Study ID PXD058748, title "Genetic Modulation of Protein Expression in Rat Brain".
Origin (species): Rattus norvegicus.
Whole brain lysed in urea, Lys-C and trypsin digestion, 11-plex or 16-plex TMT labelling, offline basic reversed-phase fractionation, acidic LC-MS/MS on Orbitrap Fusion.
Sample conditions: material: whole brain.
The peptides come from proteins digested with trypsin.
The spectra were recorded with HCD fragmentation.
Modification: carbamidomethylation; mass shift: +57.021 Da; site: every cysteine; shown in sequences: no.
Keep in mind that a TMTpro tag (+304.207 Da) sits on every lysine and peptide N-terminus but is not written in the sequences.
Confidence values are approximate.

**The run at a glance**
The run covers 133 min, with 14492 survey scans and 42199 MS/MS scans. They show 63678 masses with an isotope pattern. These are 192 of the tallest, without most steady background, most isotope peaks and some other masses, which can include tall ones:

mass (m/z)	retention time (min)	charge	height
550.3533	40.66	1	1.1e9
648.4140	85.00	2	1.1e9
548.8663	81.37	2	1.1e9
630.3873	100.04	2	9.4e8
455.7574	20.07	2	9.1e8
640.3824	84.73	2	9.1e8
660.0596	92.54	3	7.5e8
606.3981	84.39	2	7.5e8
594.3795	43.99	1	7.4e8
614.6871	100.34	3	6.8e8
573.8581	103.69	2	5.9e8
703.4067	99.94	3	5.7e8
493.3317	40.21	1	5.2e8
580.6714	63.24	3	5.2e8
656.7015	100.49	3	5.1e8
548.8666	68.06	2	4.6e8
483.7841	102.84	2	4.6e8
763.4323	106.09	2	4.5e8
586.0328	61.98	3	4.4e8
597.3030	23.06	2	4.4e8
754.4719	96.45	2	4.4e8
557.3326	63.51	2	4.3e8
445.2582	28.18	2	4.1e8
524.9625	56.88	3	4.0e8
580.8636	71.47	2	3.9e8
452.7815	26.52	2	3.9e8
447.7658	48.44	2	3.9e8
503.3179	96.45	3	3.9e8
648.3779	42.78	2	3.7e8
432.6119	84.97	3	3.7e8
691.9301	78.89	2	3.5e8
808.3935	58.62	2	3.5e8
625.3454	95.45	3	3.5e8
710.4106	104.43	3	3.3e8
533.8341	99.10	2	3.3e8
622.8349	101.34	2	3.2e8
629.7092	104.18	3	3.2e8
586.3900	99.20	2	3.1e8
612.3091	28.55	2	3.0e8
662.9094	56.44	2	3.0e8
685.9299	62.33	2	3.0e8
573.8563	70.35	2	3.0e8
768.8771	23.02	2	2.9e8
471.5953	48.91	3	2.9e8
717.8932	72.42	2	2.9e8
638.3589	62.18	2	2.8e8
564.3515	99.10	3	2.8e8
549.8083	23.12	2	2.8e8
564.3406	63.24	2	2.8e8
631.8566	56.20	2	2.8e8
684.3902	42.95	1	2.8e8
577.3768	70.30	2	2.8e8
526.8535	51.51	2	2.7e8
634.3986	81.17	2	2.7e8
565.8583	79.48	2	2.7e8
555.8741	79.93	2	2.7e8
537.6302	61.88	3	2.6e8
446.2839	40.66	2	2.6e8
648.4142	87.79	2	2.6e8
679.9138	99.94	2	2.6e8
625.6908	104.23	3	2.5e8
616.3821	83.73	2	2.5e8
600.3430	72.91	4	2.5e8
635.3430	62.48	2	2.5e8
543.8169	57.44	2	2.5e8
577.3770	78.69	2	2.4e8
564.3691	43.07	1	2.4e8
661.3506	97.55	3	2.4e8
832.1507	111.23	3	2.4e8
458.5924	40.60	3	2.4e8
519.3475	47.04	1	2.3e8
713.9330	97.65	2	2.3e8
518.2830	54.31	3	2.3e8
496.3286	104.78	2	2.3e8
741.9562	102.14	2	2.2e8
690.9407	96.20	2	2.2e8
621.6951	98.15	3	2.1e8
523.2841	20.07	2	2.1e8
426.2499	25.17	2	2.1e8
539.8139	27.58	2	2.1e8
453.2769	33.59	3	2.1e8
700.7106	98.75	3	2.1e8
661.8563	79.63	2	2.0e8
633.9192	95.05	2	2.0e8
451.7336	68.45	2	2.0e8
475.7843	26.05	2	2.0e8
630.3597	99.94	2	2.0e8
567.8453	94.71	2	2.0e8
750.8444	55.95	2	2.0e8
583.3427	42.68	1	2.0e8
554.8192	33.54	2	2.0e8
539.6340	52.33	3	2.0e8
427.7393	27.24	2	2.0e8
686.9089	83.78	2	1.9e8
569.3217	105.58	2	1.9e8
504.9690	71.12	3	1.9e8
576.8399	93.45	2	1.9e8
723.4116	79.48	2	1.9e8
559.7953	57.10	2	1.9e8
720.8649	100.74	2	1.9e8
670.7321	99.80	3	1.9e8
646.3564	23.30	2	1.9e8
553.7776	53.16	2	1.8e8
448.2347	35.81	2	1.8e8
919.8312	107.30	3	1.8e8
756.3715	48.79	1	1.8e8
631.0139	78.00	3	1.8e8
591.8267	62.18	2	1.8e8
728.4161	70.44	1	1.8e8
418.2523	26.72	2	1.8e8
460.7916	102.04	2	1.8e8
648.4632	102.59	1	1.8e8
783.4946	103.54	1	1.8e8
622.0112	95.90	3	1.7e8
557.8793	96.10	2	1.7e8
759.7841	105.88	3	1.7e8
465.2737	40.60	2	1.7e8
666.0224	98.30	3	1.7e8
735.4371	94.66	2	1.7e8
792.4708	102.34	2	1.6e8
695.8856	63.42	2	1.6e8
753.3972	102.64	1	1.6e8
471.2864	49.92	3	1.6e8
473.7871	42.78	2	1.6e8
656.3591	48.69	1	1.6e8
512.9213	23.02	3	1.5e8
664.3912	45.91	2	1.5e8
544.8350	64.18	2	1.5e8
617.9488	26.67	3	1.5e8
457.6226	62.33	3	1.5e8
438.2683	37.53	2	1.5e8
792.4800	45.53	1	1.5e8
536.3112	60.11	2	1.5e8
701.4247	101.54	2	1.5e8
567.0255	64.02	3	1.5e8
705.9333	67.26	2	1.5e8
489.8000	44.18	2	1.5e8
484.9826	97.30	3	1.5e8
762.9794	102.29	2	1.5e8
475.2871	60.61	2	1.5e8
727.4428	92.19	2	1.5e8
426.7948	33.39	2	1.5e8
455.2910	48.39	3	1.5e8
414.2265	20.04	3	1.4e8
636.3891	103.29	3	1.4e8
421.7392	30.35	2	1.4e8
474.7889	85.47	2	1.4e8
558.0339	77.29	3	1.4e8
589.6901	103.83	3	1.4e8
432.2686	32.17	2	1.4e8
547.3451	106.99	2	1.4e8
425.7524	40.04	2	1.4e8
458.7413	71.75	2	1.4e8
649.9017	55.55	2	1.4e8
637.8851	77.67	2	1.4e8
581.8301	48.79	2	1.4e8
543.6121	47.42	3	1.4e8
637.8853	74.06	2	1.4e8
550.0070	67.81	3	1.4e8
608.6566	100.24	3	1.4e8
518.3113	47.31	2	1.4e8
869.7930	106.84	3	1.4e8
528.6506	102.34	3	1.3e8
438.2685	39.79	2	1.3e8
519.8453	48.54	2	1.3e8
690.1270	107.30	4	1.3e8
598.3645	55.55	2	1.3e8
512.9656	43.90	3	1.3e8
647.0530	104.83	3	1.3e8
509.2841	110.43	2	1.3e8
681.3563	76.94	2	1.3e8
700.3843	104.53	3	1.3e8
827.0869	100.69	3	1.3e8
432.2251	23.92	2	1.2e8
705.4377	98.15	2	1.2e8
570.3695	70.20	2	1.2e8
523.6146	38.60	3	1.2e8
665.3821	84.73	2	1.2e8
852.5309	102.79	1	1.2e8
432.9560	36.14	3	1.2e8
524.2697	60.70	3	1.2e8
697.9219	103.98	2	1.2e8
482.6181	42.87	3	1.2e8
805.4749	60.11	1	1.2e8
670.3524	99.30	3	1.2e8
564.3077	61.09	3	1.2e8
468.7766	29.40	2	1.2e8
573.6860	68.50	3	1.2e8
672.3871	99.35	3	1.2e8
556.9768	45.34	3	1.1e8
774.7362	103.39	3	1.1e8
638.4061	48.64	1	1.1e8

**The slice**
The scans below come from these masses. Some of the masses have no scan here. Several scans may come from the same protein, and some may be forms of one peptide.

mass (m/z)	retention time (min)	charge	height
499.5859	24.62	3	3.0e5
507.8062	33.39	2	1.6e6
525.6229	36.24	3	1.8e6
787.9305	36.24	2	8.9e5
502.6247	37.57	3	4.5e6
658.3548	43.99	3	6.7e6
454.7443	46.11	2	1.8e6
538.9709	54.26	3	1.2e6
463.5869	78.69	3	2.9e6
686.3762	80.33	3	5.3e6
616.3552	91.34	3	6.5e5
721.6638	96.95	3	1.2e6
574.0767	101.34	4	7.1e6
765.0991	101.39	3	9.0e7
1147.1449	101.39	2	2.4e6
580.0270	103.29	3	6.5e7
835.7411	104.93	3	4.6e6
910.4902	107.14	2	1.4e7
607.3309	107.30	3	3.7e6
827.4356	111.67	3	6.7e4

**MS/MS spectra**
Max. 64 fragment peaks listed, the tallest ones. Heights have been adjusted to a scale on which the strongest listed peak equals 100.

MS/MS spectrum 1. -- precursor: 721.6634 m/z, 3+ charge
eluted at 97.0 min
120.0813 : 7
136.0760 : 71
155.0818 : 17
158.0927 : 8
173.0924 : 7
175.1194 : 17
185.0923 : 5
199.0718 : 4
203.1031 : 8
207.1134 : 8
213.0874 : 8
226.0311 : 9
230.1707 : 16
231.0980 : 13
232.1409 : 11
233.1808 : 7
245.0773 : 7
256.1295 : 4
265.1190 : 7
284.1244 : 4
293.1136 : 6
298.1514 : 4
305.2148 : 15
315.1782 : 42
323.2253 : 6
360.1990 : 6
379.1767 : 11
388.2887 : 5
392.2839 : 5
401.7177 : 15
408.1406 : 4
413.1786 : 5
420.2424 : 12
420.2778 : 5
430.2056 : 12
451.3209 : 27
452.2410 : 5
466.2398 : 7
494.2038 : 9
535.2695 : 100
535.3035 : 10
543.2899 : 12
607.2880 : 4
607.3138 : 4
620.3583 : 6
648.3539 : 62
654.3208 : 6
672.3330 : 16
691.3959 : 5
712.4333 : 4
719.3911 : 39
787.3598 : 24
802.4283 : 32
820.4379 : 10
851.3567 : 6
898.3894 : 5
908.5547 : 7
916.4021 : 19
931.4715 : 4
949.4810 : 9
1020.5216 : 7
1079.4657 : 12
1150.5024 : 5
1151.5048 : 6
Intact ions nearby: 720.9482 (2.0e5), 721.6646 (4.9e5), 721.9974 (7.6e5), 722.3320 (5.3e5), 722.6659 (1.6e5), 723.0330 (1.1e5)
Plausible peptides:
#1 DDIATEAYEDELDM(ox)GR (very strong)
Protein: Metabotropic glycine receptor (Gpr158, D4A6L0)
What each peak is:
imm. Y: 136.08
int(AT-H2O): 155.08
y1-NH3: 158.09
int(AT): 173.09
y1: 175.12
int(TE-CO): 203.10
int(TE-H2O): 213.09
int(TE): 231.10
y2: 232.14
int(ED): 245.08
int(YE-CO): 265.12
int(YE): 293.11
cleaved tag: 305.21
y3-CH4SO: 315.18
y3: 379.18
int(YED): 408.14
b1: 420.24
y4-CH4SO: 430.21
y4: 494.20
b2: 535.27
y5-CH4SO: 543.29
y5: 607.29
a3: 620.36
b3: 648.35
y6-CH4SO: 672.33
a4: 691.40
b4: 719.39
y7-CH4SO: 787.36
b5-H2O: 802.43
b5: 820.44
y7: 851.36
y8-CH4SO: 916.40
b6-H2O: 931.47
b6: 949.48
b7: 1020.52
y9-CH4SO: 1079.47
y10-CH4SO: 1150.50
y10-CH4SO isotope: 1151.50

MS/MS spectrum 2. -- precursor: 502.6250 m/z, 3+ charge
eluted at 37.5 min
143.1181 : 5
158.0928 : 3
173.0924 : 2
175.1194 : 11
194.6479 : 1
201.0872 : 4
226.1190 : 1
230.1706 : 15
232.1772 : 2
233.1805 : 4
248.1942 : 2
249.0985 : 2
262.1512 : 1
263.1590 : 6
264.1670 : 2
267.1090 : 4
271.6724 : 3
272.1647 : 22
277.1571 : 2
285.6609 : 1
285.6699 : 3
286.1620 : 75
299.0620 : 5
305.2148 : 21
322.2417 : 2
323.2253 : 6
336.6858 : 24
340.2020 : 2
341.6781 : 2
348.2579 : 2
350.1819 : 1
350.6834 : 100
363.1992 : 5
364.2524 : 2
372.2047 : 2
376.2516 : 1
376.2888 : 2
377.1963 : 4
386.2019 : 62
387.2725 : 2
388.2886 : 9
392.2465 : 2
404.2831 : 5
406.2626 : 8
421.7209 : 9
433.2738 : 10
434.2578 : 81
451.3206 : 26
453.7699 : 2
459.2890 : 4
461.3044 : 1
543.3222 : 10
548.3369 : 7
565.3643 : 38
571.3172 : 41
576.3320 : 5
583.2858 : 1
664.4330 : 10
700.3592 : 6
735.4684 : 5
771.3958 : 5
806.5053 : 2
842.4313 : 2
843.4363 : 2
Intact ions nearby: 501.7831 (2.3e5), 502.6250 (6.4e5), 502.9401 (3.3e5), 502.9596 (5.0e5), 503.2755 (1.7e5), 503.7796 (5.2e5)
Plausible peptides:
#1 EHEAAVNK (very strong)
Protein: GRIP and coiled-coil domain-containing protein 2 (Gcc2, D3ZZL9)
What each peak is:
int(EA-CO): 173.09
int(EA): 201.09
int(HE-H2O): 249.10
int(HE): 267.11
b2-H2O^2: 277.16
b2^2: 286.16
cleaved tag: 305.21
b3-H2O^2: 341.68
b3^2: 350.68
b4-H2O^2: 377.20
b4^2: 386.20
a1: 406.26
b5^2: 421.72
b1: 434.26
y1: 451.32
a2: 543.32
y2-NH3: 548.34
y2: 565.36
b2: 571.32
y3: 664.43
b3: 700.36
y4: 735.47
b4: 771.40
y5: 806.51
b5: 842.43

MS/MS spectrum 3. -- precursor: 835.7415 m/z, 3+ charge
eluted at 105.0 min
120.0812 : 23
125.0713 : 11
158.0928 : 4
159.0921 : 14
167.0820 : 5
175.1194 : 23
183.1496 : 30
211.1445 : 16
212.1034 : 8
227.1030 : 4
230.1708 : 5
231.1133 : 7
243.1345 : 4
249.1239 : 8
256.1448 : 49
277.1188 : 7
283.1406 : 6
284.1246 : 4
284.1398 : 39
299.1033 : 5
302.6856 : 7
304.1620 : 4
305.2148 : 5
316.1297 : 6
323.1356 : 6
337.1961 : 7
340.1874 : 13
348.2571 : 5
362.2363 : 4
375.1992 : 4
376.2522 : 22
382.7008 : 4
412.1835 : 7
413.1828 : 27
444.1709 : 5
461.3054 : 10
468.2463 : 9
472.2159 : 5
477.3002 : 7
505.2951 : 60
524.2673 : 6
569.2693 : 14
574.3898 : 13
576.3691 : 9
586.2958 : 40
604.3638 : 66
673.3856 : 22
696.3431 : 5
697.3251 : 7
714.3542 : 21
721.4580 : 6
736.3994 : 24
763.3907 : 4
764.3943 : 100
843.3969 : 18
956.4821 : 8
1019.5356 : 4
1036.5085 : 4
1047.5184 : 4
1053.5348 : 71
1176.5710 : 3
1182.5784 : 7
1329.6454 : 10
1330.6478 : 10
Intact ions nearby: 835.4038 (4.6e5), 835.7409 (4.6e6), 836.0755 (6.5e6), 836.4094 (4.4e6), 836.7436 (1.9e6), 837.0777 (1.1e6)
Plausible peptides:
#1 AEVCPWEFEPLEQPNAER (very strong)
Protein: Metabotropic glycine receptor (Gpr158, D4A6L0)
What each peak is:
imm. F: 120.08
y1-NH3: 158.09
imm. W: 159.09
y1: 175.12
int(PL-CO): 183.15
int(PL): 211.14
int(PN): 212.10
int(EP): 227.10
int(LE): 243.13
int(EF-CO): 249.12
int(PW-CO): 256.14
int(EF): 277.12
int(PNA): 283.14
int(PW): 284.14
y2: 304.16
cleaved tag: 305.21
int(WE): 316.13
int(EPL): 340.19
a1: 348.26
y3: 375.20
b1: 376.25
int(PNAE): 412.18
int(PWE): 413.18
int(CPW): 444.17
int(PLEQ): 468.25
y4-NH3: 472.22
a2: 477.30
b2: 505.30
y5-NH3: 569.27
a3: 576.37
y5: 586.30
b3: 604.36
y6-H2O: 696.34
y6-NH3: 697.33
y6: 714.35
a4: 736.40
b4: 764.39
y7: 843.40
y8: 956.48
a6: 1019.54
y9-NH3: 1036.51
b6: 1047.52
y9: 1053.53
b7: 1176.57
y10: 1182.58
y11: 1329.65
y11 isotope: 1330.65

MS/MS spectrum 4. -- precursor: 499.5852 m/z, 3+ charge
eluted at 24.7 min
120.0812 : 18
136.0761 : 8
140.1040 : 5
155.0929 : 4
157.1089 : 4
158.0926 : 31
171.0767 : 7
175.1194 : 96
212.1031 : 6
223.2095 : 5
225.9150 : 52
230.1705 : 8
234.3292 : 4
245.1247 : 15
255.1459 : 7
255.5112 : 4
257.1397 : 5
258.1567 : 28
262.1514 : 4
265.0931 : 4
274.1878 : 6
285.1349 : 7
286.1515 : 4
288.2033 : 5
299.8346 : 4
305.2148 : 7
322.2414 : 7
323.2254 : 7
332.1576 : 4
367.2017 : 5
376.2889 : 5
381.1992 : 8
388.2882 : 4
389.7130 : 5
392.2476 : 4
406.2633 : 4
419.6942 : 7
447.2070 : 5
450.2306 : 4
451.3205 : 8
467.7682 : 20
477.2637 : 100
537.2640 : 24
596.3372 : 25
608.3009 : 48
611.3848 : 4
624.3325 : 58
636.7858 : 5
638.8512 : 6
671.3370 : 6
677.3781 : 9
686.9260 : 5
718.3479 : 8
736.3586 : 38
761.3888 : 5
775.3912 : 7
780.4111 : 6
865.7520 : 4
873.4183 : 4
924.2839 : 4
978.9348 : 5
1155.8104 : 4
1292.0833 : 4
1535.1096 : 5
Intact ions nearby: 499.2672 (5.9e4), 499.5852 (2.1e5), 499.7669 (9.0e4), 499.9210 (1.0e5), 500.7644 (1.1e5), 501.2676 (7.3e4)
Plausible peptides:
#1 GDFHQASTSSR (very strong)
Protein: Synapse differentiation-inducing gene protein 1 (Syndig1, Q58DZ9)
What each peak is:
imm. F: 120.08
y1-H2O: 157.11
y1-NH3: 158.09
y1: 175.12
y2-NH3: 245.12
int(FH-CO): 257.14
y2: 262.15
int(FH): 285.13
cleaved tag: 305.21
y3-NH3: 332.16
b4^2: 381.20
y4: 450.23
b2: 477.26
y5: 537.26
a3: 596.34
y6: 608.30
b3: 624.33
y7-H2O: 718.35
y7: 736.36
b4: 761.39
y8: 873.42

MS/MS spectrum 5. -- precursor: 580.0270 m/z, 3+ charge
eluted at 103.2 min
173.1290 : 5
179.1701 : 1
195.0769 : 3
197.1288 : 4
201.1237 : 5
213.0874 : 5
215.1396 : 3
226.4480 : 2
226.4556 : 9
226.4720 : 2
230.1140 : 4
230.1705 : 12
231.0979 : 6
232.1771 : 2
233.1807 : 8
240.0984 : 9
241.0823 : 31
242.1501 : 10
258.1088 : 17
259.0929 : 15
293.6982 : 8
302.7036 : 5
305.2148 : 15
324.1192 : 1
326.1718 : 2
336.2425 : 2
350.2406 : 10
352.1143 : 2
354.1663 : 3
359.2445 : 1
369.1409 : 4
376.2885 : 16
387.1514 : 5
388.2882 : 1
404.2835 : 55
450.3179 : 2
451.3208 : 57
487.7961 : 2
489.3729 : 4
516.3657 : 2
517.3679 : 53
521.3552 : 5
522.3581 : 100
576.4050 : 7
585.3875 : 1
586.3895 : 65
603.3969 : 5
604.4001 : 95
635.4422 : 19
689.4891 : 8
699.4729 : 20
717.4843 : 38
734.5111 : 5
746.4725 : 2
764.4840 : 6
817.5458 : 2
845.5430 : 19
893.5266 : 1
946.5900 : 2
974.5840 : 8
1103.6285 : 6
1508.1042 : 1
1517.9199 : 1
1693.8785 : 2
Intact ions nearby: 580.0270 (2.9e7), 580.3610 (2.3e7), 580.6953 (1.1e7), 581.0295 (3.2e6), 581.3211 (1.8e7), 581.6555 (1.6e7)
Plausible peptides:
#1 VLSLQEEIAK (very strong)
Protein: Unconventional myosin-Va (Myo5a, Q9QYF3)
What each peak is:
int(LS-CO): 173.13
int(LS): 201.12
int(QE-CO): 230.11
int(EE-CO): 231.10
int(QE-H2O): 240.10
int(EE-H2O): 241.08
int(LQ): 242.15
int(QE): 258.11
int(EE): 259.09
cleaved tag: 305.21
int(QEE-H2O): 369.14
a1: 376.29
int(QEE): 387.15
b1: 404.28
y1: 451.32
a2: 489.37
b2: 517.37
y2: 522.36
a3: 576.41
b3-H2O: 586.39
b3: 604.40
y3: 635.44
a4: 689.49
b4-H2O: 699.47
b4: 717.48
y4-H2O: 746.47
y4: 764.48
a5: 817.55
b5: 845.54
y5: 893.53
a6: 946.59
b6: 974.58
b7: 1103.63

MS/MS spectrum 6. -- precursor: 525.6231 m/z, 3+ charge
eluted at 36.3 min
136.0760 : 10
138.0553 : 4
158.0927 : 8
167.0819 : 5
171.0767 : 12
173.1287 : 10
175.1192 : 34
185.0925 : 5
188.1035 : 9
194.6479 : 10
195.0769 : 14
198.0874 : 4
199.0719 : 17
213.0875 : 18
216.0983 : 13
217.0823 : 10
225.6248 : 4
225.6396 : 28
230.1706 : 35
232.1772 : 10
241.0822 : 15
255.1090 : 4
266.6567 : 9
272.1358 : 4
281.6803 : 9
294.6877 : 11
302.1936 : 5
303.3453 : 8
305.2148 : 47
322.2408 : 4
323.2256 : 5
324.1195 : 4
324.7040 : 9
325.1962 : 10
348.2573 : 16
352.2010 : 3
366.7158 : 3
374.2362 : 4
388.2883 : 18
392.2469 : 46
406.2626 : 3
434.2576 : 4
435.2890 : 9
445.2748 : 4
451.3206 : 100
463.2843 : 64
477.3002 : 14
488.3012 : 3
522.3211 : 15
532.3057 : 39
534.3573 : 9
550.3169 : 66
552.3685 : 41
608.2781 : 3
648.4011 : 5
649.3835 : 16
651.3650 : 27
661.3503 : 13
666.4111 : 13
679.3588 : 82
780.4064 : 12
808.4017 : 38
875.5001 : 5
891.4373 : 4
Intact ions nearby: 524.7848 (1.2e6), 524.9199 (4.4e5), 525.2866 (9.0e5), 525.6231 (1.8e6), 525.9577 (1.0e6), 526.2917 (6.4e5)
Plausible peptides:
#1 SASEETNTK (very strong)
Protein: Copine 4 (Cpne4, A0ABK0LVU1)
What each peak is:
int(TN-CO): 188.10
int(TN-H2O): 198.09
int(SE-H2O): 199.07
int(TN): 216.10
int(SE): 217.08
cleaved tag: 305.21
y3-H2O^2: 324.70
y3-NH3^2: 325.20
b1: 392.25
a2: 435.29
b2-H2O: 445.27
y1: 451.32
b2: 463.28
a3: 522.32
b3-H2O: 532.31
y2-H2O: 534.36
b3: 550.32
y2: 552.37
y3-H2O: 648.40
y3-NH3: 649.38
a4: 651.37
b4-H2O: 661.35
y3: 666.41
b4: 679.36
a5: 780.41
b5: 808.40
b6-H2O: 891.44

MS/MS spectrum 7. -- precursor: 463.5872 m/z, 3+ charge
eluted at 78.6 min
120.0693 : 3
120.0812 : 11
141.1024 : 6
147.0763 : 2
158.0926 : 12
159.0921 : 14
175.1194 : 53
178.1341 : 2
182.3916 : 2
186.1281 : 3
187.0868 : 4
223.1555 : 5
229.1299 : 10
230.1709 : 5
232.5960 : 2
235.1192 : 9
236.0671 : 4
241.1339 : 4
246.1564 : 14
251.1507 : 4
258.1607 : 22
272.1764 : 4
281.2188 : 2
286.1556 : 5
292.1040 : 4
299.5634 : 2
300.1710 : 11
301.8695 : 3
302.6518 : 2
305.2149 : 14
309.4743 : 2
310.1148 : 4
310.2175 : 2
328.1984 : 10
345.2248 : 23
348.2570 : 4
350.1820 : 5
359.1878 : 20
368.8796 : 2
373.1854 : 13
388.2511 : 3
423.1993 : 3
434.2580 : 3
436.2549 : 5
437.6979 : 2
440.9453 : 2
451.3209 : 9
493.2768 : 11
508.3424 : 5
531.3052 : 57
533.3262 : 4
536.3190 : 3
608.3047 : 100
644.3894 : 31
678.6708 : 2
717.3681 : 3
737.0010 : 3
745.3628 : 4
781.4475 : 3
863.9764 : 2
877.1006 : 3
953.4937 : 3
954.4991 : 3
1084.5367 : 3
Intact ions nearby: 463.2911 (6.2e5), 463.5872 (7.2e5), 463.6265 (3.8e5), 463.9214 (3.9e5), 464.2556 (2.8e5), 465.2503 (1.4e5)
Plausible peptides:
#1 MGDHLWVAR (very strong)
Protein: Glutamine synthetase (Glul, P09606)
What each peak is:
y1-NH3: 158.09
imm. W: 159.09
y1: 175.12
int(HL-CO): 223.16
y2-NH3: 229.13
y2: 246.16
int(HL): 251.15
int(WV-CO): 258.16
int(LW-CO): 272.18
int(WV): 286.16
int(LW): 300.17
cleaved tag: 305.21
int(GDH): 310.11
y3-NH3: 328.20
y3: 345.22
b4^2: 373.19
int(GDHL): 423.20
b1: 436.25
b2: 493.28
y4: 531.31
b3: 608.30
y5: 644.39
a4: 717.37
b4: 745.36
y6: 781.45
y8: 953.49
y8 isotope: 954.50

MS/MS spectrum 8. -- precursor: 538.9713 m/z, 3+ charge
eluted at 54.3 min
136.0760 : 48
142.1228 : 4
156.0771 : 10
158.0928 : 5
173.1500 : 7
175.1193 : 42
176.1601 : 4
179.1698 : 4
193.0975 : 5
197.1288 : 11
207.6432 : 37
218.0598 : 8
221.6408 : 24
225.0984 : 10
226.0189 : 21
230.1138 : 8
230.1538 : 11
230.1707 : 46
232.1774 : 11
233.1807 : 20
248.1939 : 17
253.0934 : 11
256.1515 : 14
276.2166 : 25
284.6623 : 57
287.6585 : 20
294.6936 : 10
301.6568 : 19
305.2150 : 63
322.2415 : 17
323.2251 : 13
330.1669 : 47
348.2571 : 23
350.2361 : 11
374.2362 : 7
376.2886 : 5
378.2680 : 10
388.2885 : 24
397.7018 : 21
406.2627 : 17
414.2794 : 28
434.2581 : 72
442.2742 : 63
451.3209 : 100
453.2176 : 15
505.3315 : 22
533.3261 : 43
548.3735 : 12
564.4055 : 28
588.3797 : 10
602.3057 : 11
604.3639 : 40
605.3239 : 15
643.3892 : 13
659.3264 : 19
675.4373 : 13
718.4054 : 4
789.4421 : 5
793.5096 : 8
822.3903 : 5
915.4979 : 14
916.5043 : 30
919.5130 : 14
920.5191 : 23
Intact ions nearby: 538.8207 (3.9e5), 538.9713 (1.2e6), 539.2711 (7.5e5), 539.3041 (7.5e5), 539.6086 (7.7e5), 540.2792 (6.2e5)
Plausible peptides:
#1 HCGYTQLK (very strong)
Protein: Ubiquitin carboxyl-terminal hydrolase 54 (Usp54, Q6IE24)
What each peak is:
imm. Y: 136.08
b1^2: 221.64
b2^2: 301.66
cleaved tag: 305.22
b3^2: 330.17
a1: 414.28
b1: 442.27
y1: 451.32
b5-H2O^2: 453.22
y2: 564.41
b2: 602.31
b3: 659.33
y3-NH3: 675.44
y4: 793.51
b4: 822.39

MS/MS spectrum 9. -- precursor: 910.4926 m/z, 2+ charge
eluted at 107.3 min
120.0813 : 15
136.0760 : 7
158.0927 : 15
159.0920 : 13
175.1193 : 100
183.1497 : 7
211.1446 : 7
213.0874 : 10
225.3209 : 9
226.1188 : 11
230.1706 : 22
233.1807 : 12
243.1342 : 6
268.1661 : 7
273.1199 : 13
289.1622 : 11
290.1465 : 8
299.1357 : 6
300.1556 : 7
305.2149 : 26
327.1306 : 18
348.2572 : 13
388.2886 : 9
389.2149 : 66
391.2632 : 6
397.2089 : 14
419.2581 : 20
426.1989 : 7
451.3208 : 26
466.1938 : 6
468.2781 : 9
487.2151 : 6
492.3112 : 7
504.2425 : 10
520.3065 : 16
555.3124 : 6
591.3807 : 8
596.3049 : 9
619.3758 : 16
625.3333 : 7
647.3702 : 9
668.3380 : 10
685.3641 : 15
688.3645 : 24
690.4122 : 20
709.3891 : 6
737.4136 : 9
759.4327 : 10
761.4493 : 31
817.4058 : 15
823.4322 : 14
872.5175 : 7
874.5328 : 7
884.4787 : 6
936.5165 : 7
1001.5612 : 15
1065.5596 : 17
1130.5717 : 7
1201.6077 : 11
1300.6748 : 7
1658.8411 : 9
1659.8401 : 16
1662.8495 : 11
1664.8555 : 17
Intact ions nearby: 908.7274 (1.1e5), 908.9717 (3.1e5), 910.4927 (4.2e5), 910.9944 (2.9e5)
Plausible peptides:
#1 NTVAAIEEALDVDR (very strong)
Protein: ArfGAP with SH3 domain, ankyrin repeat and PH domain 2 (Asap2, A0A8I6GLF1)
What each peak is:
y1-NH3: 158.09
y1: 175.12
int(IE): 243.13
y2-NH3: 273.12
y2: 290.15
int(ALD): 300.16
cleaved tag: 305.21
y3: 389.21
a1: 391.26
b1: 419.26
y4-NH3: 487.22
a2: 492.31
y4: 504.24
b2: 520.31
a3: 591.38
b3: 619.38
y6: 688.36
b4: 690.41
b5: 761.45
y7: 817.41
b6: 874.53
y10: 1130.57
y11: 1201.61
y12: 1300.67

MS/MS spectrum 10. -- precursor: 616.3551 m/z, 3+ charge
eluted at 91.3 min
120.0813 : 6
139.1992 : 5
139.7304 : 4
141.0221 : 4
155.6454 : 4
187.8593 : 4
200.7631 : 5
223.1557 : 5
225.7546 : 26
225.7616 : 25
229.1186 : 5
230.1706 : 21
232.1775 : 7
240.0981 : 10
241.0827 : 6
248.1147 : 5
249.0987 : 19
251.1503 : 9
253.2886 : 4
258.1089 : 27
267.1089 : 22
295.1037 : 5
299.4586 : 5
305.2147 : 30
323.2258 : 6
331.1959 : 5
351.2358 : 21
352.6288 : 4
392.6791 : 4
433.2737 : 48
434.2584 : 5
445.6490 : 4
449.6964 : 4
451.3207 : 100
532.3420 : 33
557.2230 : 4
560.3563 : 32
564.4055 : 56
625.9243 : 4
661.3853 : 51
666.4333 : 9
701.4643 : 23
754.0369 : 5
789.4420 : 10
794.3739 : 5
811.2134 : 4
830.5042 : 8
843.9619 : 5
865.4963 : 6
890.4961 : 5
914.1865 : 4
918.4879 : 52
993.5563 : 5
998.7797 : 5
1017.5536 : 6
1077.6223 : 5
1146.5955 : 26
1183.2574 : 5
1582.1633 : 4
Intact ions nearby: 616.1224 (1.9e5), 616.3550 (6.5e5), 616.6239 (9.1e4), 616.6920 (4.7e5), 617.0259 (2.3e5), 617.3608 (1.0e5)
Plausible peptides:
#1 QVEQEVEHLK (very strong)
Protein: Optineurin (Optn, Q8R5M4)
What each peak is:
int(HL-CO): 223.16
int(VE): 229.12
int(EQ-H2O): 240.10
int(EH-H2O): 249.10
int(HL): 251.15
int(EQ): 258.11
int(EH): 267.11
cleaved tag: 305.21
y3^2: 351.24
b1: 433.27
y1: 451.32
b2: 532.34
y2: 564.41
b3: 661.39
y3: 701.46
b4: 789.44
y4: 830.50
a5: 890.50
b5: 918.49
b6: 1017.55
b7: 1146.60

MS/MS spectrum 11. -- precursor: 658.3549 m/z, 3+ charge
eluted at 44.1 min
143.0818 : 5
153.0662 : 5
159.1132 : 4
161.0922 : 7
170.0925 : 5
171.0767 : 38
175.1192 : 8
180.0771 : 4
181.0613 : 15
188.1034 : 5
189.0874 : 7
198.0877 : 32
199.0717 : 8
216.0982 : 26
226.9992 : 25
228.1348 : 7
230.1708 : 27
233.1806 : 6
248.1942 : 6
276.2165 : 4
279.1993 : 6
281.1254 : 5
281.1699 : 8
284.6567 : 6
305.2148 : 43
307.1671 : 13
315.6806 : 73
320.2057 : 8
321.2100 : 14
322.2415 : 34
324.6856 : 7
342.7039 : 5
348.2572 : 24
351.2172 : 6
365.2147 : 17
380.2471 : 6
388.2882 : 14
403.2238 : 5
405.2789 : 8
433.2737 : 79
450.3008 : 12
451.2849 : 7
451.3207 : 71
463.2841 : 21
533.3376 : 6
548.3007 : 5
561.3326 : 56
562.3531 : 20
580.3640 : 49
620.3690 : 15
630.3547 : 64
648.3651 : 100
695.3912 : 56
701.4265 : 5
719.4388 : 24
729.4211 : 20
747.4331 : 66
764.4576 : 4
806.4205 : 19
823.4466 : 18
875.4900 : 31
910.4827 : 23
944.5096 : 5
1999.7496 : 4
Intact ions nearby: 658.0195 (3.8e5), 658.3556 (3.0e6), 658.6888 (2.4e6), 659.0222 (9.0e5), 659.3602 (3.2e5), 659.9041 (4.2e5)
Plausible peptides:
#1 QQSVQSTSQDEK (very strong)
Protein: WASH complex subunit 4 (Washc4, A0ABK0LHS6)
What each peak is:
int(ST-CO): 161.09
int(ST-H2O): 171.08
int(QS-CO): 188.10
int(ST): 189.09
int(QS-H2O): 198.09
int(QS): 216.10
int(VQ): 228.13
cleaved tag: 305.21
y4-H2O^2: 403.22
a1: 405.28
b1: 433.27
y1: 451.32
a2: 533.34
b2: 561.33
y2-H2O: 562.35
y2: 580.36
a3: 620.37
b3-H2O: 630.35
b3: 648.37
y3: 695.39
a4: 719.44
b4-H2O: 729.42
b4: 747.43
y4-NH3: 806.42
y4: 823.45
b5: 875.49
y5: 910.48
b6-H2O: 944.51

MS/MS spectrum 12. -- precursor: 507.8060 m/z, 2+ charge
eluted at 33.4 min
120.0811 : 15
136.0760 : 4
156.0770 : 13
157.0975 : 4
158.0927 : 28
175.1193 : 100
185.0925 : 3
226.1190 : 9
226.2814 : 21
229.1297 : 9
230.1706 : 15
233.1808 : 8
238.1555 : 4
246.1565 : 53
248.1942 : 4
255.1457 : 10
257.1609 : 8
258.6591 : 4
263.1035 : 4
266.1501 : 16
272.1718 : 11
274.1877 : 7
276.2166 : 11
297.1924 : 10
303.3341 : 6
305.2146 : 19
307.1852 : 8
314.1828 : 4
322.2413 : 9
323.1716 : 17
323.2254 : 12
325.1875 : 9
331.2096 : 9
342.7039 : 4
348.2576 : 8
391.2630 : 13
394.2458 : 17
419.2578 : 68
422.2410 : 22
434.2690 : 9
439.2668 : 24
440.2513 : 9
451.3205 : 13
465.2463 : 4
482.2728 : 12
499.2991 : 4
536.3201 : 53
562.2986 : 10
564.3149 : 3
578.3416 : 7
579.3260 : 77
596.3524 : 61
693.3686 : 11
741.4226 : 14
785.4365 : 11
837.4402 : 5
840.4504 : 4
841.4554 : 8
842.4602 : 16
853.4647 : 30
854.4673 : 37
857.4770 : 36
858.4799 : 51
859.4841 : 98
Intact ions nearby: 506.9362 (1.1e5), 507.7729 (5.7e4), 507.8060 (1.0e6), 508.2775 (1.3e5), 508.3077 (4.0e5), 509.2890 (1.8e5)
Plausible peptides:
#1 NPPAGVR (moderate)
Protein: 3'-5' RNA helicase YTHDC2 (Ythdc2, A0A8I5ZKH1), if the peptide is right
What each peak is:
y1-NH3: 158.09
y1: 175.12
int(PAG): 226.12
y2-NH3: 257.16
int(PPA): 266.15
y2: 274.19
cleaved tag: 305.21
y3-NH3: 314.18
int(PPAG): 323.17
int(PAGV): 325.19
y3: 331.21
a1: 391.26
b1: 419.26
int(PPAGV): 422.24
y5-NH3: 482.27
y5: 499.30
y6-NH3: 579.33
y6: 596.35
b5: 741.42

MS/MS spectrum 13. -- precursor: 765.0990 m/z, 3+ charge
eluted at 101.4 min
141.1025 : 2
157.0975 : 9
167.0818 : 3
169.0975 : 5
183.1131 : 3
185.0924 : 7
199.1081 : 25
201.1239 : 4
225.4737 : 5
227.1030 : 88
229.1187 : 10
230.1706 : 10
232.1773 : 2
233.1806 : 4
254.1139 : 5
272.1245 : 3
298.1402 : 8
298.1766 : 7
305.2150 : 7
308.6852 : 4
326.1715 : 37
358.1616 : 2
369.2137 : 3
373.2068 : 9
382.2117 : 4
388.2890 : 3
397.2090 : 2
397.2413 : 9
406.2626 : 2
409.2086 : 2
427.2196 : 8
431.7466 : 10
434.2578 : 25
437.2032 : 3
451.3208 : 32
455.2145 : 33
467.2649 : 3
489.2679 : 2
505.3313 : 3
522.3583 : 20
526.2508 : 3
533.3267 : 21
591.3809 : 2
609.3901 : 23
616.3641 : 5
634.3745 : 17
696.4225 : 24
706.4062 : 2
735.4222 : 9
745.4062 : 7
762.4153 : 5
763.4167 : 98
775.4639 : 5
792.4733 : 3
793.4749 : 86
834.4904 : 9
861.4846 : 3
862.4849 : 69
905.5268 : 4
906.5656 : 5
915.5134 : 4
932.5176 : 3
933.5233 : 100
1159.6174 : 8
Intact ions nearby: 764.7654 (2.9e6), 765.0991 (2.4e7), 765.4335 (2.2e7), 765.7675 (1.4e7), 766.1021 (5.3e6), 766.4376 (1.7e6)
Plausible peptides:
#1 EVTEVAPEVEIPSSAK (very strong)
Protein: Microtubule-associated protein (Map2, A0A8I6GHK9)
What each peak is:
int(AP-CO): 141.10
int(PS-CO): 157.10
int(PS-H2O): 167.08
int(AP): 169.10
int(VT-H2O): 183.11
int(PS): 185.09
int(PE-CO): 199.11
int(VT): 201.12
int(PE): 227.10
int(EV): 229.12
int(PSS-H2O): 254.11
int(PSS): 272.12
int(APE): 298.14
int(IPS): 298.18
cleaved tag: 305.22
int(PEV): 326.17
int(EVE): 358.16
int(EVAP): 397.21
y5^2: 397.24
a1: 406.26
int(EIPS): 427.22
b1: 434.26
y1: 451.32
int(PEVE): 455.21
a2: 505.33
y2: 522.36
b2: 533.33
y3-H2O: 591.38
y3: 609.39
b3-H2O: 616.36
b3: 634.37
y4: 696.42
a4: 735.42
b4-H2O: 745.41
b4: 763.42
y5-H2O: 775.46
y5: 793.47
a5: 834.49
b5: 862.48
a6: 905.53
y6: 906.57
b6-H2O: 915.51
b6: 933.52
b8: 1159.62

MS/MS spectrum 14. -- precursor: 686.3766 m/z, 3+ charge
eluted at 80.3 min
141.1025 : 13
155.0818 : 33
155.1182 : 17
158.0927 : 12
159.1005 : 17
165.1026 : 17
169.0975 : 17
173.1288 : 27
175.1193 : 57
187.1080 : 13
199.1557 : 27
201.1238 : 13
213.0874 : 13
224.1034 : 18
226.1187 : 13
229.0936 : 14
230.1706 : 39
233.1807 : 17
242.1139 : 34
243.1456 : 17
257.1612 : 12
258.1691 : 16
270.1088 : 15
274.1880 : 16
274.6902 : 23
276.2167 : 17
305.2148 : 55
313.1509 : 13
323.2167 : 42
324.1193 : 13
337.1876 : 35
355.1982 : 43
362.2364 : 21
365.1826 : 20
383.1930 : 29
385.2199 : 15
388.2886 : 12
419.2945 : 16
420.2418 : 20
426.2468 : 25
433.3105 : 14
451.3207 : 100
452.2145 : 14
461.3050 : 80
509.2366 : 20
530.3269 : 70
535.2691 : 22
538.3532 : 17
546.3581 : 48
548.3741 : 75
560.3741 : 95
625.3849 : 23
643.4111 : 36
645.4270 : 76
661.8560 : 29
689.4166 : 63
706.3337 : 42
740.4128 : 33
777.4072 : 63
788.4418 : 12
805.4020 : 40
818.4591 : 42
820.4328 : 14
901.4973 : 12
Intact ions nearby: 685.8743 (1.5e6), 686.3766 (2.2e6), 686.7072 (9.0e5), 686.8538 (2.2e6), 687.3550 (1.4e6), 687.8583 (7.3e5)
Plausible peptides:
#1 GVVEETANNVDSSK (very strong)
Protein: Bridge-like lipid transfer protein family member 1 (Bltp1, F1LVK0)
What each peak is:
cleaved tag: 305.21
b1: 362.24
y5^2: 420.24
a2: 433.31
y1: 451.32
b2: 461.31
y2: 538.35
b3: 560.37
y3: 625.38
b4: 689.42
y4: 740.41
b5: 818.46
b6-H2O: 901.50

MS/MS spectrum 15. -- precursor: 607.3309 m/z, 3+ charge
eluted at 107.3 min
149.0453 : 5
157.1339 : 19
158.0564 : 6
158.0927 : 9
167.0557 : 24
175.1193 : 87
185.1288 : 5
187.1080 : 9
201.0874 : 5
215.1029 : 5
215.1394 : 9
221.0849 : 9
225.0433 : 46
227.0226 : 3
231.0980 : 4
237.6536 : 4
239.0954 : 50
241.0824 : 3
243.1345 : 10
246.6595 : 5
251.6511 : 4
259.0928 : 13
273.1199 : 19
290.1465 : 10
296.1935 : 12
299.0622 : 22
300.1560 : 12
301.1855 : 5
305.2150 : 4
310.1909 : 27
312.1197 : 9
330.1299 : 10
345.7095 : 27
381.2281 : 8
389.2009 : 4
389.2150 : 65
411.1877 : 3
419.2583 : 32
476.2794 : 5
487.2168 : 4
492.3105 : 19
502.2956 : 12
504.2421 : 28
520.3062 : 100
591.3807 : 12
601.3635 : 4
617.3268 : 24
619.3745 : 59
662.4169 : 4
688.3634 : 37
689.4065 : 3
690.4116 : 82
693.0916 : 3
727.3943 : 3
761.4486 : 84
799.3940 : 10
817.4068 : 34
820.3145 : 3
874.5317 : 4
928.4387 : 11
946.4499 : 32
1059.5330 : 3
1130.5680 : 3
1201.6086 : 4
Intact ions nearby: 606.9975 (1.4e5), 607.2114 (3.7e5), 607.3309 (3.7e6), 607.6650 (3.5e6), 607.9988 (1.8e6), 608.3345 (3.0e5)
The same neutral mass as scan 9, in a different charge state and at about the same time. The peaks in common include that scan's y1, y2, y3, y4, y6, y7, y10 and y11.
Plausible peptides:
#1 NTVAAIEEALDVDR (very strong)
Protein: ArfGAP with SH3 domain, ankyrin repeat and PH domain 2 (Asap2, A0A8I6GLF1)
What each peak is:
int(AI-CO): 157.13
y1-NH3: 158.09
y1: 175.12
int(AI): 185.13
int(DV-CO): 187.11
int(EA): 201.09
int(DV): 215.10
int(IE-CO): 215.14
int(EE-CO): 231.10
int(EE-H2O): 241.08
int(IE): 243.13
int(EE): 259.09
y2-NH3: 273.12
y2: 290.15
int(ALD): 300.16
cleaved tag: 305.22
int(EEA-H2O): 312.12
int(EEA): 330.13
y3: 389.22
b1: 419.26
y4-NH3: 487.22
a2: 492.31
b2-H2O: 502.30
y4: 504.24
b2: 520.31
a3: 591.38
b3-H2O: 601.36
y5: 617.33
b3: 619.37
a4: 662.42
y6: 688.36
b4: 690.41
b5: 761.45
y7-H2O: 799.39
y7: 817.41
b6: 874.53
y8-H2O: 928.44
y8: 946.45
y9: 1059.53
y10: 1130.57
y11: 1201.61

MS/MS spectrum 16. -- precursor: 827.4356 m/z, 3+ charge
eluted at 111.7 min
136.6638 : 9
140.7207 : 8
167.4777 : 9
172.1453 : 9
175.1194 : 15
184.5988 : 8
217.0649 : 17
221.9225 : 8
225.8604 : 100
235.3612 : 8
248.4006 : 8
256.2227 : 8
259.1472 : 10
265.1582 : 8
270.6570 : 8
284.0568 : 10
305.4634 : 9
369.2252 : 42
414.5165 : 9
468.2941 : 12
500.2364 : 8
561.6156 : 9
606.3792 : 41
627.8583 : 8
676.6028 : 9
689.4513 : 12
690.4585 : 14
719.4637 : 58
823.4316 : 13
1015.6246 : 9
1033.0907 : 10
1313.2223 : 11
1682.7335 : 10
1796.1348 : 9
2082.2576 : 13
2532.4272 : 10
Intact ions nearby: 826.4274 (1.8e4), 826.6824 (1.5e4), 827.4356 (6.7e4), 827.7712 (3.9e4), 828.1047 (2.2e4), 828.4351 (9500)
Plausible peptides:
#1 TSLIM(ox)SLVSEEFPEEVPPR (strong)
Protein: Mitochondrial Rho GTPase (Rhot1, A1L1L6)
What each peak is:
y1: 175.12
y3: 369.23
y4: 468.29
b3: 606.38
b4: 719.46
y7: 823.43

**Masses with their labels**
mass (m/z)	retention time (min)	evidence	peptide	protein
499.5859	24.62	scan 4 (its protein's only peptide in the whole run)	GDFHQASTSSR	Syndig1 (rests on one peptide)
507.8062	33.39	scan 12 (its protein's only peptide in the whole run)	NPPAGVR (uncertain)	Ythdc2, if the peptide is right (rests on one peptide)
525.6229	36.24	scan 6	SASEETNTK	Cpne4
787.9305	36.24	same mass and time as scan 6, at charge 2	SASEETNTK	Cpne4
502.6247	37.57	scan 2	EHEAAVNK	Gcc2
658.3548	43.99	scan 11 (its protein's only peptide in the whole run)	QQSVQSTSQDEK	Washc4 (rests on one peptide)
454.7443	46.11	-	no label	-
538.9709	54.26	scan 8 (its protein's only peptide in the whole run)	HCGYTQLK	Usp54 (rests on one peptide)
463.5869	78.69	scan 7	MGDHLWVAR	Glul
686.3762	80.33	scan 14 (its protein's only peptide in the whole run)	GVVEETANNVDSSK	Bltp1 (rests on one peptide)
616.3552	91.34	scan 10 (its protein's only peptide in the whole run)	QVEQEVEHLK	Optn (rests on one peptide)
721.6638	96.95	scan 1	DDIATEAYEDELDM(ox)GR	Gpr158
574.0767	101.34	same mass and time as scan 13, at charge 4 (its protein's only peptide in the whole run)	EVTEVAPEVEIPSSAK	Map2 (rests on one peptide)
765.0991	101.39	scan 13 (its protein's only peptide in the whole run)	EVTEVAPEVEIPSSAK	Map2 (rests on one peptide)
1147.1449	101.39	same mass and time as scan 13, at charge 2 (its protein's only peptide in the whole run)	EVTEVAPEVEIPSSAK	Map2 (rests on one peptide)
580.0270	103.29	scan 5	VLSLQEEIAK	Myo5a
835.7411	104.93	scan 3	AEVCPWEFEPLEQPNAER	Gpr158
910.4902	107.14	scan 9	NTVAAIEEALDVDR	Asap2
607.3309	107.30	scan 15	NTVAAIEEALDVDR	Asap2
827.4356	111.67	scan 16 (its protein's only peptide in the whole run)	TSLIM(ox)SLVSEEFPEEVPPR	Rhot1 (rests on one peptide)

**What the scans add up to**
- Scans 1 and 3: 2 peptides of Metabotropic glycine receptor (Gpr158, D4A6L0). These scans cover residues 676-691 and 1165-1182 of its 1202 residues.